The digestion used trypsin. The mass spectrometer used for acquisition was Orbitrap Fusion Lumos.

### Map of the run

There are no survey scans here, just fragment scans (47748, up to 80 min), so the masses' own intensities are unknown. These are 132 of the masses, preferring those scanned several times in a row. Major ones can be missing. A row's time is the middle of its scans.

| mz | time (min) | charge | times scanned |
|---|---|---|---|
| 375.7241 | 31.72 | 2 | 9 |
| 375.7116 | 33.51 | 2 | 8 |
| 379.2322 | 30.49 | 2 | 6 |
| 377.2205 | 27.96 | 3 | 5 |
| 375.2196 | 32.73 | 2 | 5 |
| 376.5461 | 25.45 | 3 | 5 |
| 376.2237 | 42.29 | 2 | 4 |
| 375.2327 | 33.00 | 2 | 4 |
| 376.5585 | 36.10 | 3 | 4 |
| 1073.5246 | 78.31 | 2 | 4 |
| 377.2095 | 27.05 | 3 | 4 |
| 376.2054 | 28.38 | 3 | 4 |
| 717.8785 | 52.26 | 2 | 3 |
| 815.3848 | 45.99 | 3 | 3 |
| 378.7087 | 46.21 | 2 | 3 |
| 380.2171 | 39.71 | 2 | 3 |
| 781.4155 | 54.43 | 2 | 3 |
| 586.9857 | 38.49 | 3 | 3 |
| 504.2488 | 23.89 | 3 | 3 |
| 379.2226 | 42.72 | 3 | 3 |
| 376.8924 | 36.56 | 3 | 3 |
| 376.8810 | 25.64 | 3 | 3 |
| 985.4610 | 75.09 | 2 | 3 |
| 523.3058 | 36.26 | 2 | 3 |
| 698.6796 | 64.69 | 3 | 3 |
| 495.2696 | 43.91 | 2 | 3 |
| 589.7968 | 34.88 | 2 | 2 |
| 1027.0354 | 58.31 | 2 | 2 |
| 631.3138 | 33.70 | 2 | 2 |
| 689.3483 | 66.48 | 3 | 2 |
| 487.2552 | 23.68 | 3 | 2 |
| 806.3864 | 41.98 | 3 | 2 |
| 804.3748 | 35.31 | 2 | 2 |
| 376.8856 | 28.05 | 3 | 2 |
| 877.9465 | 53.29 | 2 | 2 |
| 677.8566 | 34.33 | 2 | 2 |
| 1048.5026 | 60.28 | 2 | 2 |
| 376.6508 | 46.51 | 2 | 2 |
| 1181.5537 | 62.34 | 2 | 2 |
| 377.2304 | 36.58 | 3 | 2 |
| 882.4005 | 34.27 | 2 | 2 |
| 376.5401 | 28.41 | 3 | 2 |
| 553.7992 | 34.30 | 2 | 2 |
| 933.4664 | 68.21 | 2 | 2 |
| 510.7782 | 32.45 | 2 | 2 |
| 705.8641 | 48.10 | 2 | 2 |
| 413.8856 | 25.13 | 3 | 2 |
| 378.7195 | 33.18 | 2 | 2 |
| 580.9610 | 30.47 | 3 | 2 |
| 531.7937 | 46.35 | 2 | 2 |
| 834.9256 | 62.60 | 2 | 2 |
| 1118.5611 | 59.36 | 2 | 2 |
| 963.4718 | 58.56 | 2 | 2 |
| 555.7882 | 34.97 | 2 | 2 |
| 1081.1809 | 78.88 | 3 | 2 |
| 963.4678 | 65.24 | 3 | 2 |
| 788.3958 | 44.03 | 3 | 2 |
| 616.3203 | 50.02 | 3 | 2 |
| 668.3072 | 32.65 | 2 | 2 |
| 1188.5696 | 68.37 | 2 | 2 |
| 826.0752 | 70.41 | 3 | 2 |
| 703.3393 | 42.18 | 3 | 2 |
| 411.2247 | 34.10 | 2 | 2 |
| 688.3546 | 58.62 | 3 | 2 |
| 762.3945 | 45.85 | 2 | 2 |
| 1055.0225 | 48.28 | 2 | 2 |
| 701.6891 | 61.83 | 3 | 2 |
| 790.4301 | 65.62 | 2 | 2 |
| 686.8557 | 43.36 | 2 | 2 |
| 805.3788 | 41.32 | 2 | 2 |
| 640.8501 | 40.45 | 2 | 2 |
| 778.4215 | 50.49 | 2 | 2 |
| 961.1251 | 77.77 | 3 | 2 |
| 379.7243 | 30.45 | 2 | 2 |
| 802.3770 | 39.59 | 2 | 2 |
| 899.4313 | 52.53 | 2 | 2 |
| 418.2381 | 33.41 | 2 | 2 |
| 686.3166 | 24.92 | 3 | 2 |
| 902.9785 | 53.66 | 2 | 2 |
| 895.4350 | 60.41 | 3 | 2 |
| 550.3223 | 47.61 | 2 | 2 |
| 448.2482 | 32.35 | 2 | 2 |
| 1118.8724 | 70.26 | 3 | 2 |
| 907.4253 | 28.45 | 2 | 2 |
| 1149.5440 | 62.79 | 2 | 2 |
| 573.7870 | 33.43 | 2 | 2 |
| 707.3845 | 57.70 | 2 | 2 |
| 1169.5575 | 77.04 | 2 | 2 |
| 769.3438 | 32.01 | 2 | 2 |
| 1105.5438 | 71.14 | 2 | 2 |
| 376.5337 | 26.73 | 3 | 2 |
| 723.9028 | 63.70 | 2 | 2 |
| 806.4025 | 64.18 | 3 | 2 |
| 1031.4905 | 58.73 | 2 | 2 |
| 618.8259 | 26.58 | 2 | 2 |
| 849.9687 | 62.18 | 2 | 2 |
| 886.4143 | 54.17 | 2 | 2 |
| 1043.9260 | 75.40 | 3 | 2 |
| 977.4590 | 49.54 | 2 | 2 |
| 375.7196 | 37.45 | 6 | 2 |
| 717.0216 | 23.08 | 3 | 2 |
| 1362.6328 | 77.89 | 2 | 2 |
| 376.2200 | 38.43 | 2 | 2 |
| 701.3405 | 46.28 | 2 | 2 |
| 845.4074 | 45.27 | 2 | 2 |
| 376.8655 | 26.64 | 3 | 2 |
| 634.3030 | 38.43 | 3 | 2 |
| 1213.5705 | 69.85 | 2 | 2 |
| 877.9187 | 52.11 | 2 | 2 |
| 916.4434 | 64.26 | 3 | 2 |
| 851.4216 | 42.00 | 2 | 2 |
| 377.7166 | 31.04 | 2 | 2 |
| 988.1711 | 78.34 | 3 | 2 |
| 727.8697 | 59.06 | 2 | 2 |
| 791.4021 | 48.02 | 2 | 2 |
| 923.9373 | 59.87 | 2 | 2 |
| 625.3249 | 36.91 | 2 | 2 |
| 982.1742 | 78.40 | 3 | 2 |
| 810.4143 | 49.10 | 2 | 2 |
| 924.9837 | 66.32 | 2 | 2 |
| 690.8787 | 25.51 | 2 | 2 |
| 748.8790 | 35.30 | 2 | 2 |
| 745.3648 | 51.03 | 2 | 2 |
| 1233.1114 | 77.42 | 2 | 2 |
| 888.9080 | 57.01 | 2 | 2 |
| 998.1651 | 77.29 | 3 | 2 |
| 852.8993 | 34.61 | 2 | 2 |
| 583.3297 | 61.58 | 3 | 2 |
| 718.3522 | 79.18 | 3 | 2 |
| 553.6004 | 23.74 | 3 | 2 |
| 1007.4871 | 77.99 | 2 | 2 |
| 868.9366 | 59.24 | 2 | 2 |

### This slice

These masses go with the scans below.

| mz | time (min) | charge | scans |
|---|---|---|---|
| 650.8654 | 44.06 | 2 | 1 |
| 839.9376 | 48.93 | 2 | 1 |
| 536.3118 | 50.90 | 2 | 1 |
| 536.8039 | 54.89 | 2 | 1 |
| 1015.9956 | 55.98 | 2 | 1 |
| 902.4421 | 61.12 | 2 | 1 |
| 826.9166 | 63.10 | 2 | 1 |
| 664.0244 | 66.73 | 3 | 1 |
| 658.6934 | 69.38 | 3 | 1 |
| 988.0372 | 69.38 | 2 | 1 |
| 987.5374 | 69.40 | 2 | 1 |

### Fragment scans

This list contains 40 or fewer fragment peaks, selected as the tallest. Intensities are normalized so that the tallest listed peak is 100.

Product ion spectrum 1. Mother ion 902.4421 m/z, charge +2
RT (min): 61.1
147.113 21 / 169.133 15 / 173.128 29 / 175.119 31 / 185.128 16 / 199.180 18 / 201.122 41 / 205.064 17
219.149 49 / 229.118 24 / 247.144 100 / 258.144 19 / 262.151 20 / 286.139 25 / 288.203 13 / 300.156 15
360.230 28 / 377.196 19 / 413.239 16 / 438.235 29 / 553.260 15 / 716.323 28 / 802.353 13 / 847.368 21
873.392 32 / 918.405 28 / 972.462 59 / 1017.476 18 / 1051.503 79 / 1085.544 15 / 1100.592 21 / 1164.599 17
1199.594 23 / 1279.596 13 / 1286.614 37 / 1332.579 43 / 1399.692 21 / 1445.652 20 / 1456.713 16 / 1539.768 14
Likeliest peptide: TVGM[Oxidation]LSNIVAFYDMAR
Match probability: 99%
Other candidates: none found
Peak assignments:
147.113 21 n/a / 169.133 15 n/a / 173.128 29 a2 / 175.119 31 y1 / 185.128 16 n/a / 199.180 18 n/a / 201.122 41 b2 / 205.064 17 n/a
219.149 49 n/a / 229.118 24 n/a / 247.144 100 n/a / 258.144 19 b3 / 262.151 20 n/a / 286.139 25 n/a / 288.203 13 n/a / 300.156 15 n/a
360.230 28 n/a / 377.196 19 y3 / 413.239 16 n/a / 438.235 29 n/a / 553.260 15 n/a / 716.323 28 n/a / 802.353 13 y6 / 847.368 21 n/a
873.392 32 y7 / 918.405 28 n/a / 972.462 59 y8 / 1017.476 18 n/a / 1051.503 79 n/a / 1085.544 15 y9 / 1100.592 21 n/a / 1164.599 17 n/a
1199.594 23 y10 / 1279.596 13 n/a / 1286.614 37 y11 / 1332.579 43 n/a / 1399.692 21 y12 / 1445.652 20 n/a / 1456.713 16 n/a / 1539.768 14 y14-CH4SO
Probable second peptide in the scan: VFLLGEEVAMYDGAYK, 2+, precursor 902.95. Ions: 147.113 y1, 247.144 b2, 360.230 b3, 438.235 y4, 553.260 y5, 716.323 y6, 847.368 y7, 918.405 y8, 1332.579 y12, 1445.652 y13

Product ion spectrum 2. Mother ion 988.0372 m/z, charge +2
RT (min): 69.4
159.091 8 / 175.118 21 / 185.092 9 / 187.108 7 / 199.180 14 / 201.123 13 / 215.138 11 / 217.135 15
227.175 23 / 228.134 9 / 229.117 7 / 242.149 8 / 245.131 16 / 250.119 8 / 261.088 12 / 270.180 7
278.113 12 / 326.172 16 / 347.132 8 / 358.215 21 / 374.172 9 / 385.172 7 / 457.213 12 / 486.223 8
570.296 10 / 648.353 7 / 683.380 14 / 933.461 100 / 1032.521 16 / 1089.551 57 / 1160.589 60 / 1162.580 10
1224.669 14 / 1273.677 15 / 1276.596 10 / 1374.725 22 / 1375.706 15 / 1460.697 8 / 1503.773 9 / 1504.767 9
Likeliest peptide: IIMLETIAGVPGMIAGMTR with an M+1 precursor
Match probability: 99%
Other candidates: none found
Peak assignments:
159.091 8 n/a / 175.118 21 y1 / 185.092 9 n/a / 187.108 7 n/a / 199.180 14 a2 / 201.123 13 n/a / 215.138 11 internal TI / 217.135 15 internal IM-CO
227.175 23 b2 / 228.134 9 internal AGV / 229.117 7 n/a / 242.149 8 internal IAG / 245.131 16 internal IM / 250.119 8 n/a / 261.088 12 n/a / 270.180 7 n/a
278.113 12 n/a / 326.172 16 n/a / 347.132 8 n/a / 358.215 21 b3 / 374.172 9 internal MLE / 385.172 7 n/a / 457.213 12 n/a / 486.223 8 n/a
570.296 10 n/a / 648.353 7 y6 / 683.380 14 b6-H2O / 933.461 100 y9 / 1032.521 16 y10 / 1089.551 57 y11 / 1160.589 60 y12 / 1162.580 10 n/a
1224.669 14 n/a / 1273.677 15 y13 / 1276.596 10 n/a / 1374.725 22 y14 / 1375.706 15 n/a / 1460.697 8 n/a / 1503.773 9 y15 / 1504.767 9 y15 isotope

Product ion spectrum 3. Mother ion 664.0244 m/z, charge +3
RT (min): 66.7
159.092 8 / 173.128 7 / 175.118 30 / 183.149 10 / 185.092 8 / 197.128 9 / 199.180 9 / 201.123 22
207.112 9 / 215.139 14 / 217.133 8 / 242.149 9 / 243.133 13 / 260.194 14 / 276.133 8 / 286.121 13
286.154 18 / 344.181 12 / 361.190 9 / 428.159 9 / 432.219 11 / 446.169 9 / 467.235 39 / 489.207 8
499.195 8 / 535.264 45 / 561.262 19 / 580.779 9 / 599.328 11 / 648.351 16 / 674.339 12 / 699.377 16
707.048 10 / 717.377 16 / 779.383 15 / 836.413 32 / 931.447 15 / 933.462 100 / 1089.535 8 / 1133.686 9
Likeliest peptide: IIM[Oxidation]LETIAGVPGMIAGMTR
Match probability: 90%
Other candidates: none found
Peak assignments:
159.092 8 n/a / 173.128 7 n/a / 175.118 30 y1 / 183.149 10 n/a / 185.092 8 n/a / 197.128 9 internal VP / 199.180 9 a2 / 201.123 22 n/a
207.112 9 n/a / 215.139 14 internal TI / 217.133 8 n/a / 242.149 9 internal IAG / 243.133 13 internal LE / 260.194 14 n/a / 276.133 8 n/a / 286.121 13 internal PGM
286.154 18 n/a / 344.181 12 internal LET / 361.190 9 n/a / 428.159 9 n/a / 432.219 11 n/a / 446.169 9 n/a / 467.235 39 y9^2+ / 489.207 8 n/a
499.195 8 n/a / 535.264 45 y5 / 561.262 19 n/a / 580.779 9 n/a / 599.328 11 n/a / 648.351 16 y6 / 674.339 12 n/a / 699.377 16 b6-H2O
707.048 10 n/a / 717.377 16 b6 / 779.383 15 y7 / 836.413 32 y8 / 931.447 15 n/a / 933.462 100 y9 / 1089.535 8 y11 / 1133.686 9 n/a

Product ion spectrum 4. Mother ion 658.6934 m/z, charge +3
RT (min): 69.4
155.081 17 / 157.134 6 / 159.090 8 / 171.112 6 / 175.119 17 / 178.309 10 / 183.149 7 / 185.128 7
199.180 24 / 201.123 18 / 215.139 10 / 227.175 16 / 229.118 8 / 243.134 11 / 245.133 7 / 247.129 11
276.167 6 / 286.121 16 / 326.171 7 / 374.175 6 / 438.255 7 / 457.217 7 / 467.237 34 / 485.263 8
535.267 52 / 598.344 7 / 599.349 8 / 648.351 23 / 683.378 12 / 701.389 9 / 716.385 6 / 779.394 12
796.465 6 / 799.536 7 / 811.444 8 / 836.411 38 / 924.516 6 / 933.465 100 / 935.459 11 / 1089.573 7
Compared with scan 3, this peptide measures about 15.99 Da lighter. Recurring here: that scan's y1, y5, y6, y7, y8, y9 and y9^2+. Moved by the same mass: that scan's b6 to 701.389.
Likeliest peptide: IIMLETIAGVPGMIAGMTR
Match probability: 99%
Other candidates: none found
Peak assignments:
155.081 17 internal PG / 157.134 6 internal IA-CO / 159.090 8 n/a / 171.112 6 n/a / 175.119 17 y1 / 178.309 10 n/a / 183.149 7 n/a / 185.128 7 internal IA
199.180 24 a2 / 201.123 18 n/a / 215.139 10 internal TI / 227.175 16 b2 / 229.118 8 n/a / 243.134 11 internal LE / 245.133 7 internal IM / 247.129 11 n/a
276.167 6 y2 / 286.121 16 internal PGM / 326.171 7 n/a / 374.175 6 internal MLE / 438.255 7 n/a / 457.217 7 n/a / 467.237 34 y9^2+ / 485.263 8 n/a
535.267 52 y5 / 598.344 7 n/a / 599.349 8 n/a / 648.351 23 y6 / 683.378 12 b6-H2O / 701.389 9 b6 / 716.385 6 n/a / 779.394 12 y7
796.465 6 b7-H2O / 799.536 7 n/a / 811.444 8 n/a / 836.411 38 y8 / 924.516 6 b9-H2O / 933.465 100 y9 / 935.459 11 n/a / 1089.573 7 n/a

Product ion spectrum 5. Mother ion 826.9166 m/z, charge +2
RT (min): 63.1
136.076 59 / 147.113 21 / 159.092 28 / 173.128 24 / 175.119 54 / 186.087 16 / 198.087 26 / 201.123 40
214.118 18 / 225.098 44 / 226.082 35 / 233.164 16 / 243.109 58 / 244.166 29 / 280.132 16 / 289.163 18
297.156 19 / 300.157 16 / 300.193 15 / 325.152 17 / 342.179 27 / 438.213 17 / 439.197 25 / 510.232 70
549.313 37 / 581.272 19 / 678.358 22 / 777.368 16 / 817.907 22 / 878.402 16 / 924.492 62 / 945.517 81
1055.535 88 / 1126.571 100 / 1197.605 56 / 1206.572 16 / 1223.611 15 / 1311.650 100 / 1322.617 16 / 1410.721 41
Likeliest peptide: QNVNAAMVFEFLNR
Match probability: 99%
Other candidates: none found
Peak assignments:
136.076 59 n/a / 147.113 21 n/a / 159.092 28 n/a / 173.128 24 n/a / 175.119 54 y1 / 186.087 16 internal NA / 198.087 26 n/a / 201.123 40 n/a
214.118 18 internal NV / 225.098 44 b2-H2O / 226.082 35 b2-NH3 / 233.164 16 n/a / 243.109 58 b2 / 244.166 29 n/a / 280.132 16 n/a / 289.163 18 y2
297.156 19 n/a / 300.157 16 n/a / 300.193 15 n/a / 325.152 17 b3-NH3 / 342.179 27 b3 / 438.213 17 b4-H2O / 439.197 25 b4-NH3 / 510.232 70 b5-NH3
549.313 37 y4 / 581.272 19 b6-NH3 / 678.358 22 y5 / 777.368 16 n/a / 817.907 22 precursor-H2O^2+ / 878.402 16 n/a / 924.492 62 y7 / 945.517 81 n/a
1055.535 88 y8 / 1126.571 100 y9 / 1197.605 56 y10 / 1206.572 16 n/a / 1223.611 15 n/a / 1311.650 100 y11 / 1322.617 16 n/a / 1410.721 41 y12

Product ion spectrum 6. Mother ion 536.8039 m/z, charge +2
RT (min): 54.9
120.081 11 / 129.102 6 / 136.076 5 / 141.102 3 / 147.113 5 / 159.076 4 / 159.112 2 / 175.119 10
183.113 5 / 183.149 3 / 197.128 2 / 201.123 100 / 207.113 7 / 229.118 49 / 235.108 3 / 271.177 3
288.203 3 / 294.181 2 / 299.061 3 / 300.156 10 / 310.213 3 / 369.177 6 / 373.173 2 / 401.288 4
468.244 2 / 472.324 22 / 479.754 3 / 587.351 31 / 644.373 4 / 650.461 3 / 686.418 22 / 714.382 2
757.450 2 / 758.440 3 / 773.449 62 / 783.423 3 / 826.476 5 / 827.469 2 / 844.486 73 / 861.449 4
Likeliest peptide: DLASVN[Deamidated]ALLR
Match probability: 99%
Other candidates: none found
Peak assignments:
120.081 11 n/a / 129.102 6 n/a / 136.076 5 n/a / 141.102 3 n/a / 147.113 5 n/a / 159.076 4 internal AS / 159.112 2 n/a / 175.119 10 y1
183.113 5 n/a / 183.149 3 n/a / 197.128 2 n/a / 201.123 100 a2 / 207.113 7 n/a / 229.118 49 b2 / 235.108 3 n/a / 271.177 3 y2-NH3
288.203 3 y2 / 294.181 2 y5^2+ / 299.061 3 n/a / 300.156 10 b3 / 310.213 3 n/a / 369.177 6 b4-H2O / 373.173 2 internal ASVN[Deamidated] / 401.288 4 y3
468.244 2 b5-H2O / 472.324 22 y4 / 479.754 3 n/a / 587.351 31 y5 / 644.373 4 n/a / 650.461 3 n/a / 686.418 22 y6 / 714.382 2 n/a
757.450 2 n/a / 758.440 3 n/a / 773.449 62 y7 / 783.423 3 n/a / 826.476 5 y8-H2O / 827.469 2 y8-NH3 / 844.486 73 y8 / 861.449 4 n/a

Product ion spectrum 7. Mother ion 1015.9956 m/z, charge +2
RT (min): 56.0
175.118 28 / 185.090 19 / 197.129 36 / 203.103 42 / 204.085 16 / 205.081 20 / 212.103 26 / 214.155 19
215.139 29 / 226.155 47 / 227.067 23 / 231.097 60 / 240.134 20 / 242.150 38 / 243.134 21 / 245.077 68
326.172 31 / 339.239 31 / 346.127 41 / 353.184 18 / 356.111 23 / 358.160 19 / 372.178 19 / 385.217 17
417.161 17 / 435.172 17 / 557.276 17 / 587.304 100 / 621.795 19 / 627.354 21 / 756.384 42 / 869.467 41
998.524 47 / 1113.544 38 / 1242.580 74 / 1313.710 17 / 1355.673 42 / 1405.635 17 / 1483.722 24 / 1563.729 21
Likeliest peptide: KQQIEELEDELQITEDA
Match probability: 99%
Other candidates: none found
Peak assignments:
175.118 28 n/a / 185.090 19 n/a / 197.129 36 n/a / 203.103 42 n/a / 204.085 16 n/a / 205.081 20 y2 / 212.103 26 n/a / 214.155 19 n/a
215.139 29 n/a / 226.155 47 n/a / 227.067 23 n/a / 231.097 60 n/a / 240.134 20 b2-NH3 / 242.150 38 n/a / 243.134 21 n/a / 245.077 68 n/a
326.172 31 n/a / 339.239 31 n/a / 346.127 41 internal TED / 353.184 18 n/a / 356.111 23 n/a / 358.160 19 internal LED / 372.178 19 internal IEE / 385.217 17 b3
417.161 17 y4-H2O / 435.172 17 y4 / 557.276 17 b9^2+ / 587.304 100 n/a / 621.795 19 b10^2+ / 627.354 21 b5 / 756.384 42 b6 / 869.467 41 b7
998.524 47 b8 / 1113.544 38 b9 / 1242.580 74 b10 / 1313.710 17 n/a / 1355.673 42 b11 / 1405.635 17 n/a / 1483.722 24 b12 / 1563.729 21 n/a

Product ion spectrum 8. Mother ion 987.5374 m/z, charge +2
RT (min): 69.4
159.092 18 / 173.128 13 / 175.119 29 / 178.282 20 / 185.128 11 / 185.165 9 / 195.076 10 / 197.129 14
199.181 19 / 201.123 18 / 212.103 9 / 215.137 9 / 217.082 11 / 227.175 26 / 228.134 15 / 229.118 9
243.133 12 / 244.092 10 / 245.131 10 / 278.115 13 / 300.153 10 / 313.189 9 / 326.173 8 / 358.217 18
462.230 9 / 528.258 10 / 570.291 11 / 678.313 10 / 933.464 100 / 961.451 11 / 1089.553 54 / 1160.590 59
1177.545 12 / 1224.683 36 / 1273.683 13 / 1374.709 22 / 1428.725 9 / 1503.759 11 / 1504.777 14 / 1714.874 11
Same neutral mass as scan 4, in a different charge state and at about the same time. The peaks in common include that scan's b2, y1 and y9.
Likeliest peptide: IIMLETIAGVPGMIAGMTR
Match probability: 99%
Other candidates: none found
Peak assignments:
159.092 18 n/a / 173.128 13 n/a / 175.119 29 y1 / 178.282 20 n/a / 185.128 11 internal IA / 185.165 9 n/a / 195.076 10 n/a / 197.129 14 internal VP
199.181 19 a2 / 201.123 18 n/a / 212.103 9 n/a / 215.137 9 internal TI / 217.082 11 n/a / 227.175 26 b2 / 228.134 15 internal AGV / 229.118 9 n/a
243.133 12 internal LE / 244.092 10 n/a / 245.131 10 internal IM / 278.115 13 n/a / 300.153 10 n/a / 313.189 9 n/a / 326.173 8 n/a / 358.217 18 b3
462.230 9 n/a / 528.258 10 n/a / 570.291 11 n/a / 678.313 10 n/a / 933.464 100 y9 / 961.451 11 n/a / 1089.553 54 y11 / 1160.590 59 y12
1177.545 12 n/a / 1224.683 36 n/a / 1273.683 13 y13 / 1374.709 22 n/a / 1428.725 9 n/a / 1503.759 11 y15 / 1504.777 14 n/a / 1714.874 11 n/a

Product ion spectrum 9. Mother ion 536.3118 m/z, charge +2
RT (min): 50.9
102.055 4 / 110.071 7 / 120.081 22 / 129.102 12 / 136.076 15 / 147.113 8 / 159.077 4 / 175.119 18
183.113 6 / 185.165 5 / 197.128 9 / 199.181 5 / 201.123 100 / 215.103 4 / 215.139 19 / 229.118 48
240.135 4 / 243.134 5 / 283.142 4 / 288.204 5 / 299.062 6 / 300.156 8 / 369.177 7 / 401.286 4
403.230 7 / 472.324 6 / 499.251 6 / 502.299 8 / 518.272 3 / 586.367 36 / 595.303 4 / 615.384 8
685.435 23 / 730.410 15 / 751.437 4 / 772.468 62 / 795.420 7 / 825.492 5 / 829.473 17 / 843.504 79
Compared with scan 6, the neutral mass is about 0.98 Da lighter. The peaks in common include scan 6's b2, b3, y1, y2, y3 and y4. Shifted by that mass: scan 6's y5 to 586.367, y6 to 685.435, y7 to 772.468, y8 to 843.504.
Likeliest peptide: DLASVNALLR
Match probability: 99%
Other candidates: none found
Peak assignments:
102.055 4 n/a / 110.071 7 n/a / 120.081 22 n/a / 129.102 12 n/a / 136.076 15 n/a / 147.113 8 n/a / 159.077 4 internal AS / 175.119 18 y1
183.113 6 n/a / 185.165 5 n/a / 197.128 9 n/a / 199.181 5 n/a / 201.123 100 a2 / 215.103 4 n/a / 215.139 19 n/a / 229.118 48 b2
240.135 4 n/a / 243.134 5 n/a / 283.142 4 n/a / 288.204 5 y2 / 299.062 6 n/a / 300.156 8 b3 / 369.177 7 b4-H2O / 401.286 4 y3
403.230 7 n/a / 472.324 6 y4 / 499.251 6 n/a / 502.299 8 n/a / 518.272 3 n/a / 586.367 36 y5 / 595.303 4 n/a / 615.384 8 n/a
685.435 23 y6 / 730.410 15 n/a / 751.437 4 n/a / 772.468 62 y7 / 795.420 7 n/a / 825.492 5 y8-H2O / 829.473 17 n/a / 843.504 79 y8

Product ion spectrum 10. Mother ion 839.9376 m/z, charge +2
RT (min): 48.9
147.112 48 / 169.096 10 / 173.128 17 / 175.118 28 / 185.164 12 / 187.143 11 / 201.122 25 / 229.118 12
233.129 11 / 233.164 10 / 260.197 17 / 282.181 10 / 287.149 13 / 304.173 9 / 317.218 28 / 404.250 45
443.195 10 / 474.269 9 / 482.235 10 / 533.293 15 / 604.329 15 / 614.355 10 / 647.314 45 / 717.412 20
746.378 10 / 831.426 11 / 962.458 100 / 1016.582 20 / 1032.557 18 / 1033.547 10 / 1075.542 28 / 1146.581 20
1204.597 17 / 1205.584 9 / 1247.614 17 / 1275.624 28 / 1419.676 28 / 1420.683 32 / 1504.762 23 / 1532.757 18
Likeliest peptide: FRDLN[Deamidated]VTDLAESGLK
Match probability: 99%
Other candidates: none found
Peak assignments:
147.112 48 y1 / 169.096 10 n/a / 173.128 17 internal VT-CO / 175.118 28 n/a / 185.164 12 n/a / 187.143 11 n/a / 201.122 25 internal VT / 229.118 12 internal DL
233.129 11 n/a / 233.164 10 n/a / 260.197 17 y2 / 282.181 10 n/a / 287.149 13 b2-NH3 / 304.173 9 b2 / 317.218 28 y3 / 404.250 45 y4
443.195 10 n/a / 474.269 9 n/a / 482.235 10 n/a / 533.293 15 y5 / 604.329 15 y6 / 614.355 10 n/a / 647.314 45 b5 / 717.412 20 y7
746.378 10 b6 / 831.426 11 precursor-NH3^2+ / 962.458 100 b8 / 1016.582 20 n/a / 1032.557 18 y10 / 1033.547 10 n/a / 1075.542 28 b9 / 1146.581 20 b10
1204.597 17 n/a / 1205.584 9 n/a / 1247.614 17 n/a / 1275.624 28 b11 / 1419.676 28 b13 / 1420.683 32 b13 isotope / 1504.762 23 a14 / 1532.757 18 b14

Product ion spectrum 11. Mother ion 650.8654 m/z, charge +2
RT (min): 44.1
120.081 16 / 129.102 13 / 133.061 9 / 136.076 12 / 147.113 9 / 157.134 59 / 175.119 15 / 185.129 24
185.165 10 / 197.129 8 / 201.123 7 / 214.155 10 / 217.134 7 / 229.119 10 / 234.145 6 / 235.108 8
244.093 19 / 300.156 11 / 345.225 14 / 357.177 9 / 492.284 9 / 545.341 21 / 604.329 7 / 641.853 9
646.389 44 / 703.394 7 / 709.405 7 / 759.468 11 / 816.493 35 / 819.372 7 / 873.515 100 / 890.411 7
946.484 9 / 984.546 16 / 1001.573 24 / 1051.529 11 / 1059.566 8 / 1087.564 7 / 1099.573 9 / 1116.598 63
Likeliest peptide: AIN[Deamidated]QGGLTSIGLR
Match probability: 99%
Other candidates: none found
Peak assignments:
120.081 16 n/a / 129.102 13 n/a / 133.061 9 n/a / 136.076 12 n/a / 147.113 9 n/a / 157.134 59 a2 / 175.119 15 y1 / 185.129 24 b2
185.165 10 n/a / 197.129 8 n/a / 201.123 7 internal SI / 214.155 10 n/a / 217.134 7 n/a / 229.119 10 internal IN[Deamidated] / 234.145 6 n/a / 235.108 8 n/a
244.093 19 internal N[Deamidated]Q / 300.156 11 b3 / 345.225 14 y3 / 357.177 9 internal IN[Deamidated]Q / 492.284 9 y10-H2O^2+ / 545.341 21 y5 / 604.329 7 n/a / 641.853 9 n/a
646.389 44 y6 / 703.394 7 n/a / 709.405 7 n/a / 759.468 11 y7 / 816.493 35 y8 / 819.372 7 n/a / 873.515 100 y9 / 890.411 7 n/a
946.484 9 n/a / 984.546 16 y10-NH3 / 1001.573 24 y10 / 1051.529 11 n/a / 1059.566 8 n/a / 1087.564 7 n/a / 1099.573 9 y11-NH3 / 1116.598 63 y11

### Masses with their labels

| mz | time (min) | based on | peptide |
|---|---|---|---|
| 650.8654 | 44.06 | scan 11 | AIN[Deamidated]QGGLTSIGLR |
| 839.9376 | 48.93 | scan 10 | FRDLN[Deamidated]VTDLAESGLK |
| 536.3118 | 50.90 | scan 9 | DLASVNALLR |
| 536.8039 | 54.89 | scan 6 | DLASVN[Deamidated]ALLR |
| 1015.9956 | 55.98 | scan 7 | KQQIEELEDELQITEDA |
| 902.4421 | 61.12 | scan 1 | TVGM[Oxidation]LSNIVAFYDMAR |
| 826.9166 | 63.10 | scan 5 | QNVNAAMVFEFLNR |
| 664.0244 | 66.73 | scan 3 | IIM[Oxidation]LETIAGVPGMIAGMTR |
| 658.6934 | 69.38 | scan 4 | IIMLETIAGVPGMIAGMTR |
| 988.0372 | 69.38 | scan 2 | IIMLETIAGVPGMIAGMTR with an M+1 precursor |
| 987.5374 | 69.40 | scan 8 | IIMLETIAGVPGMIAGMTR |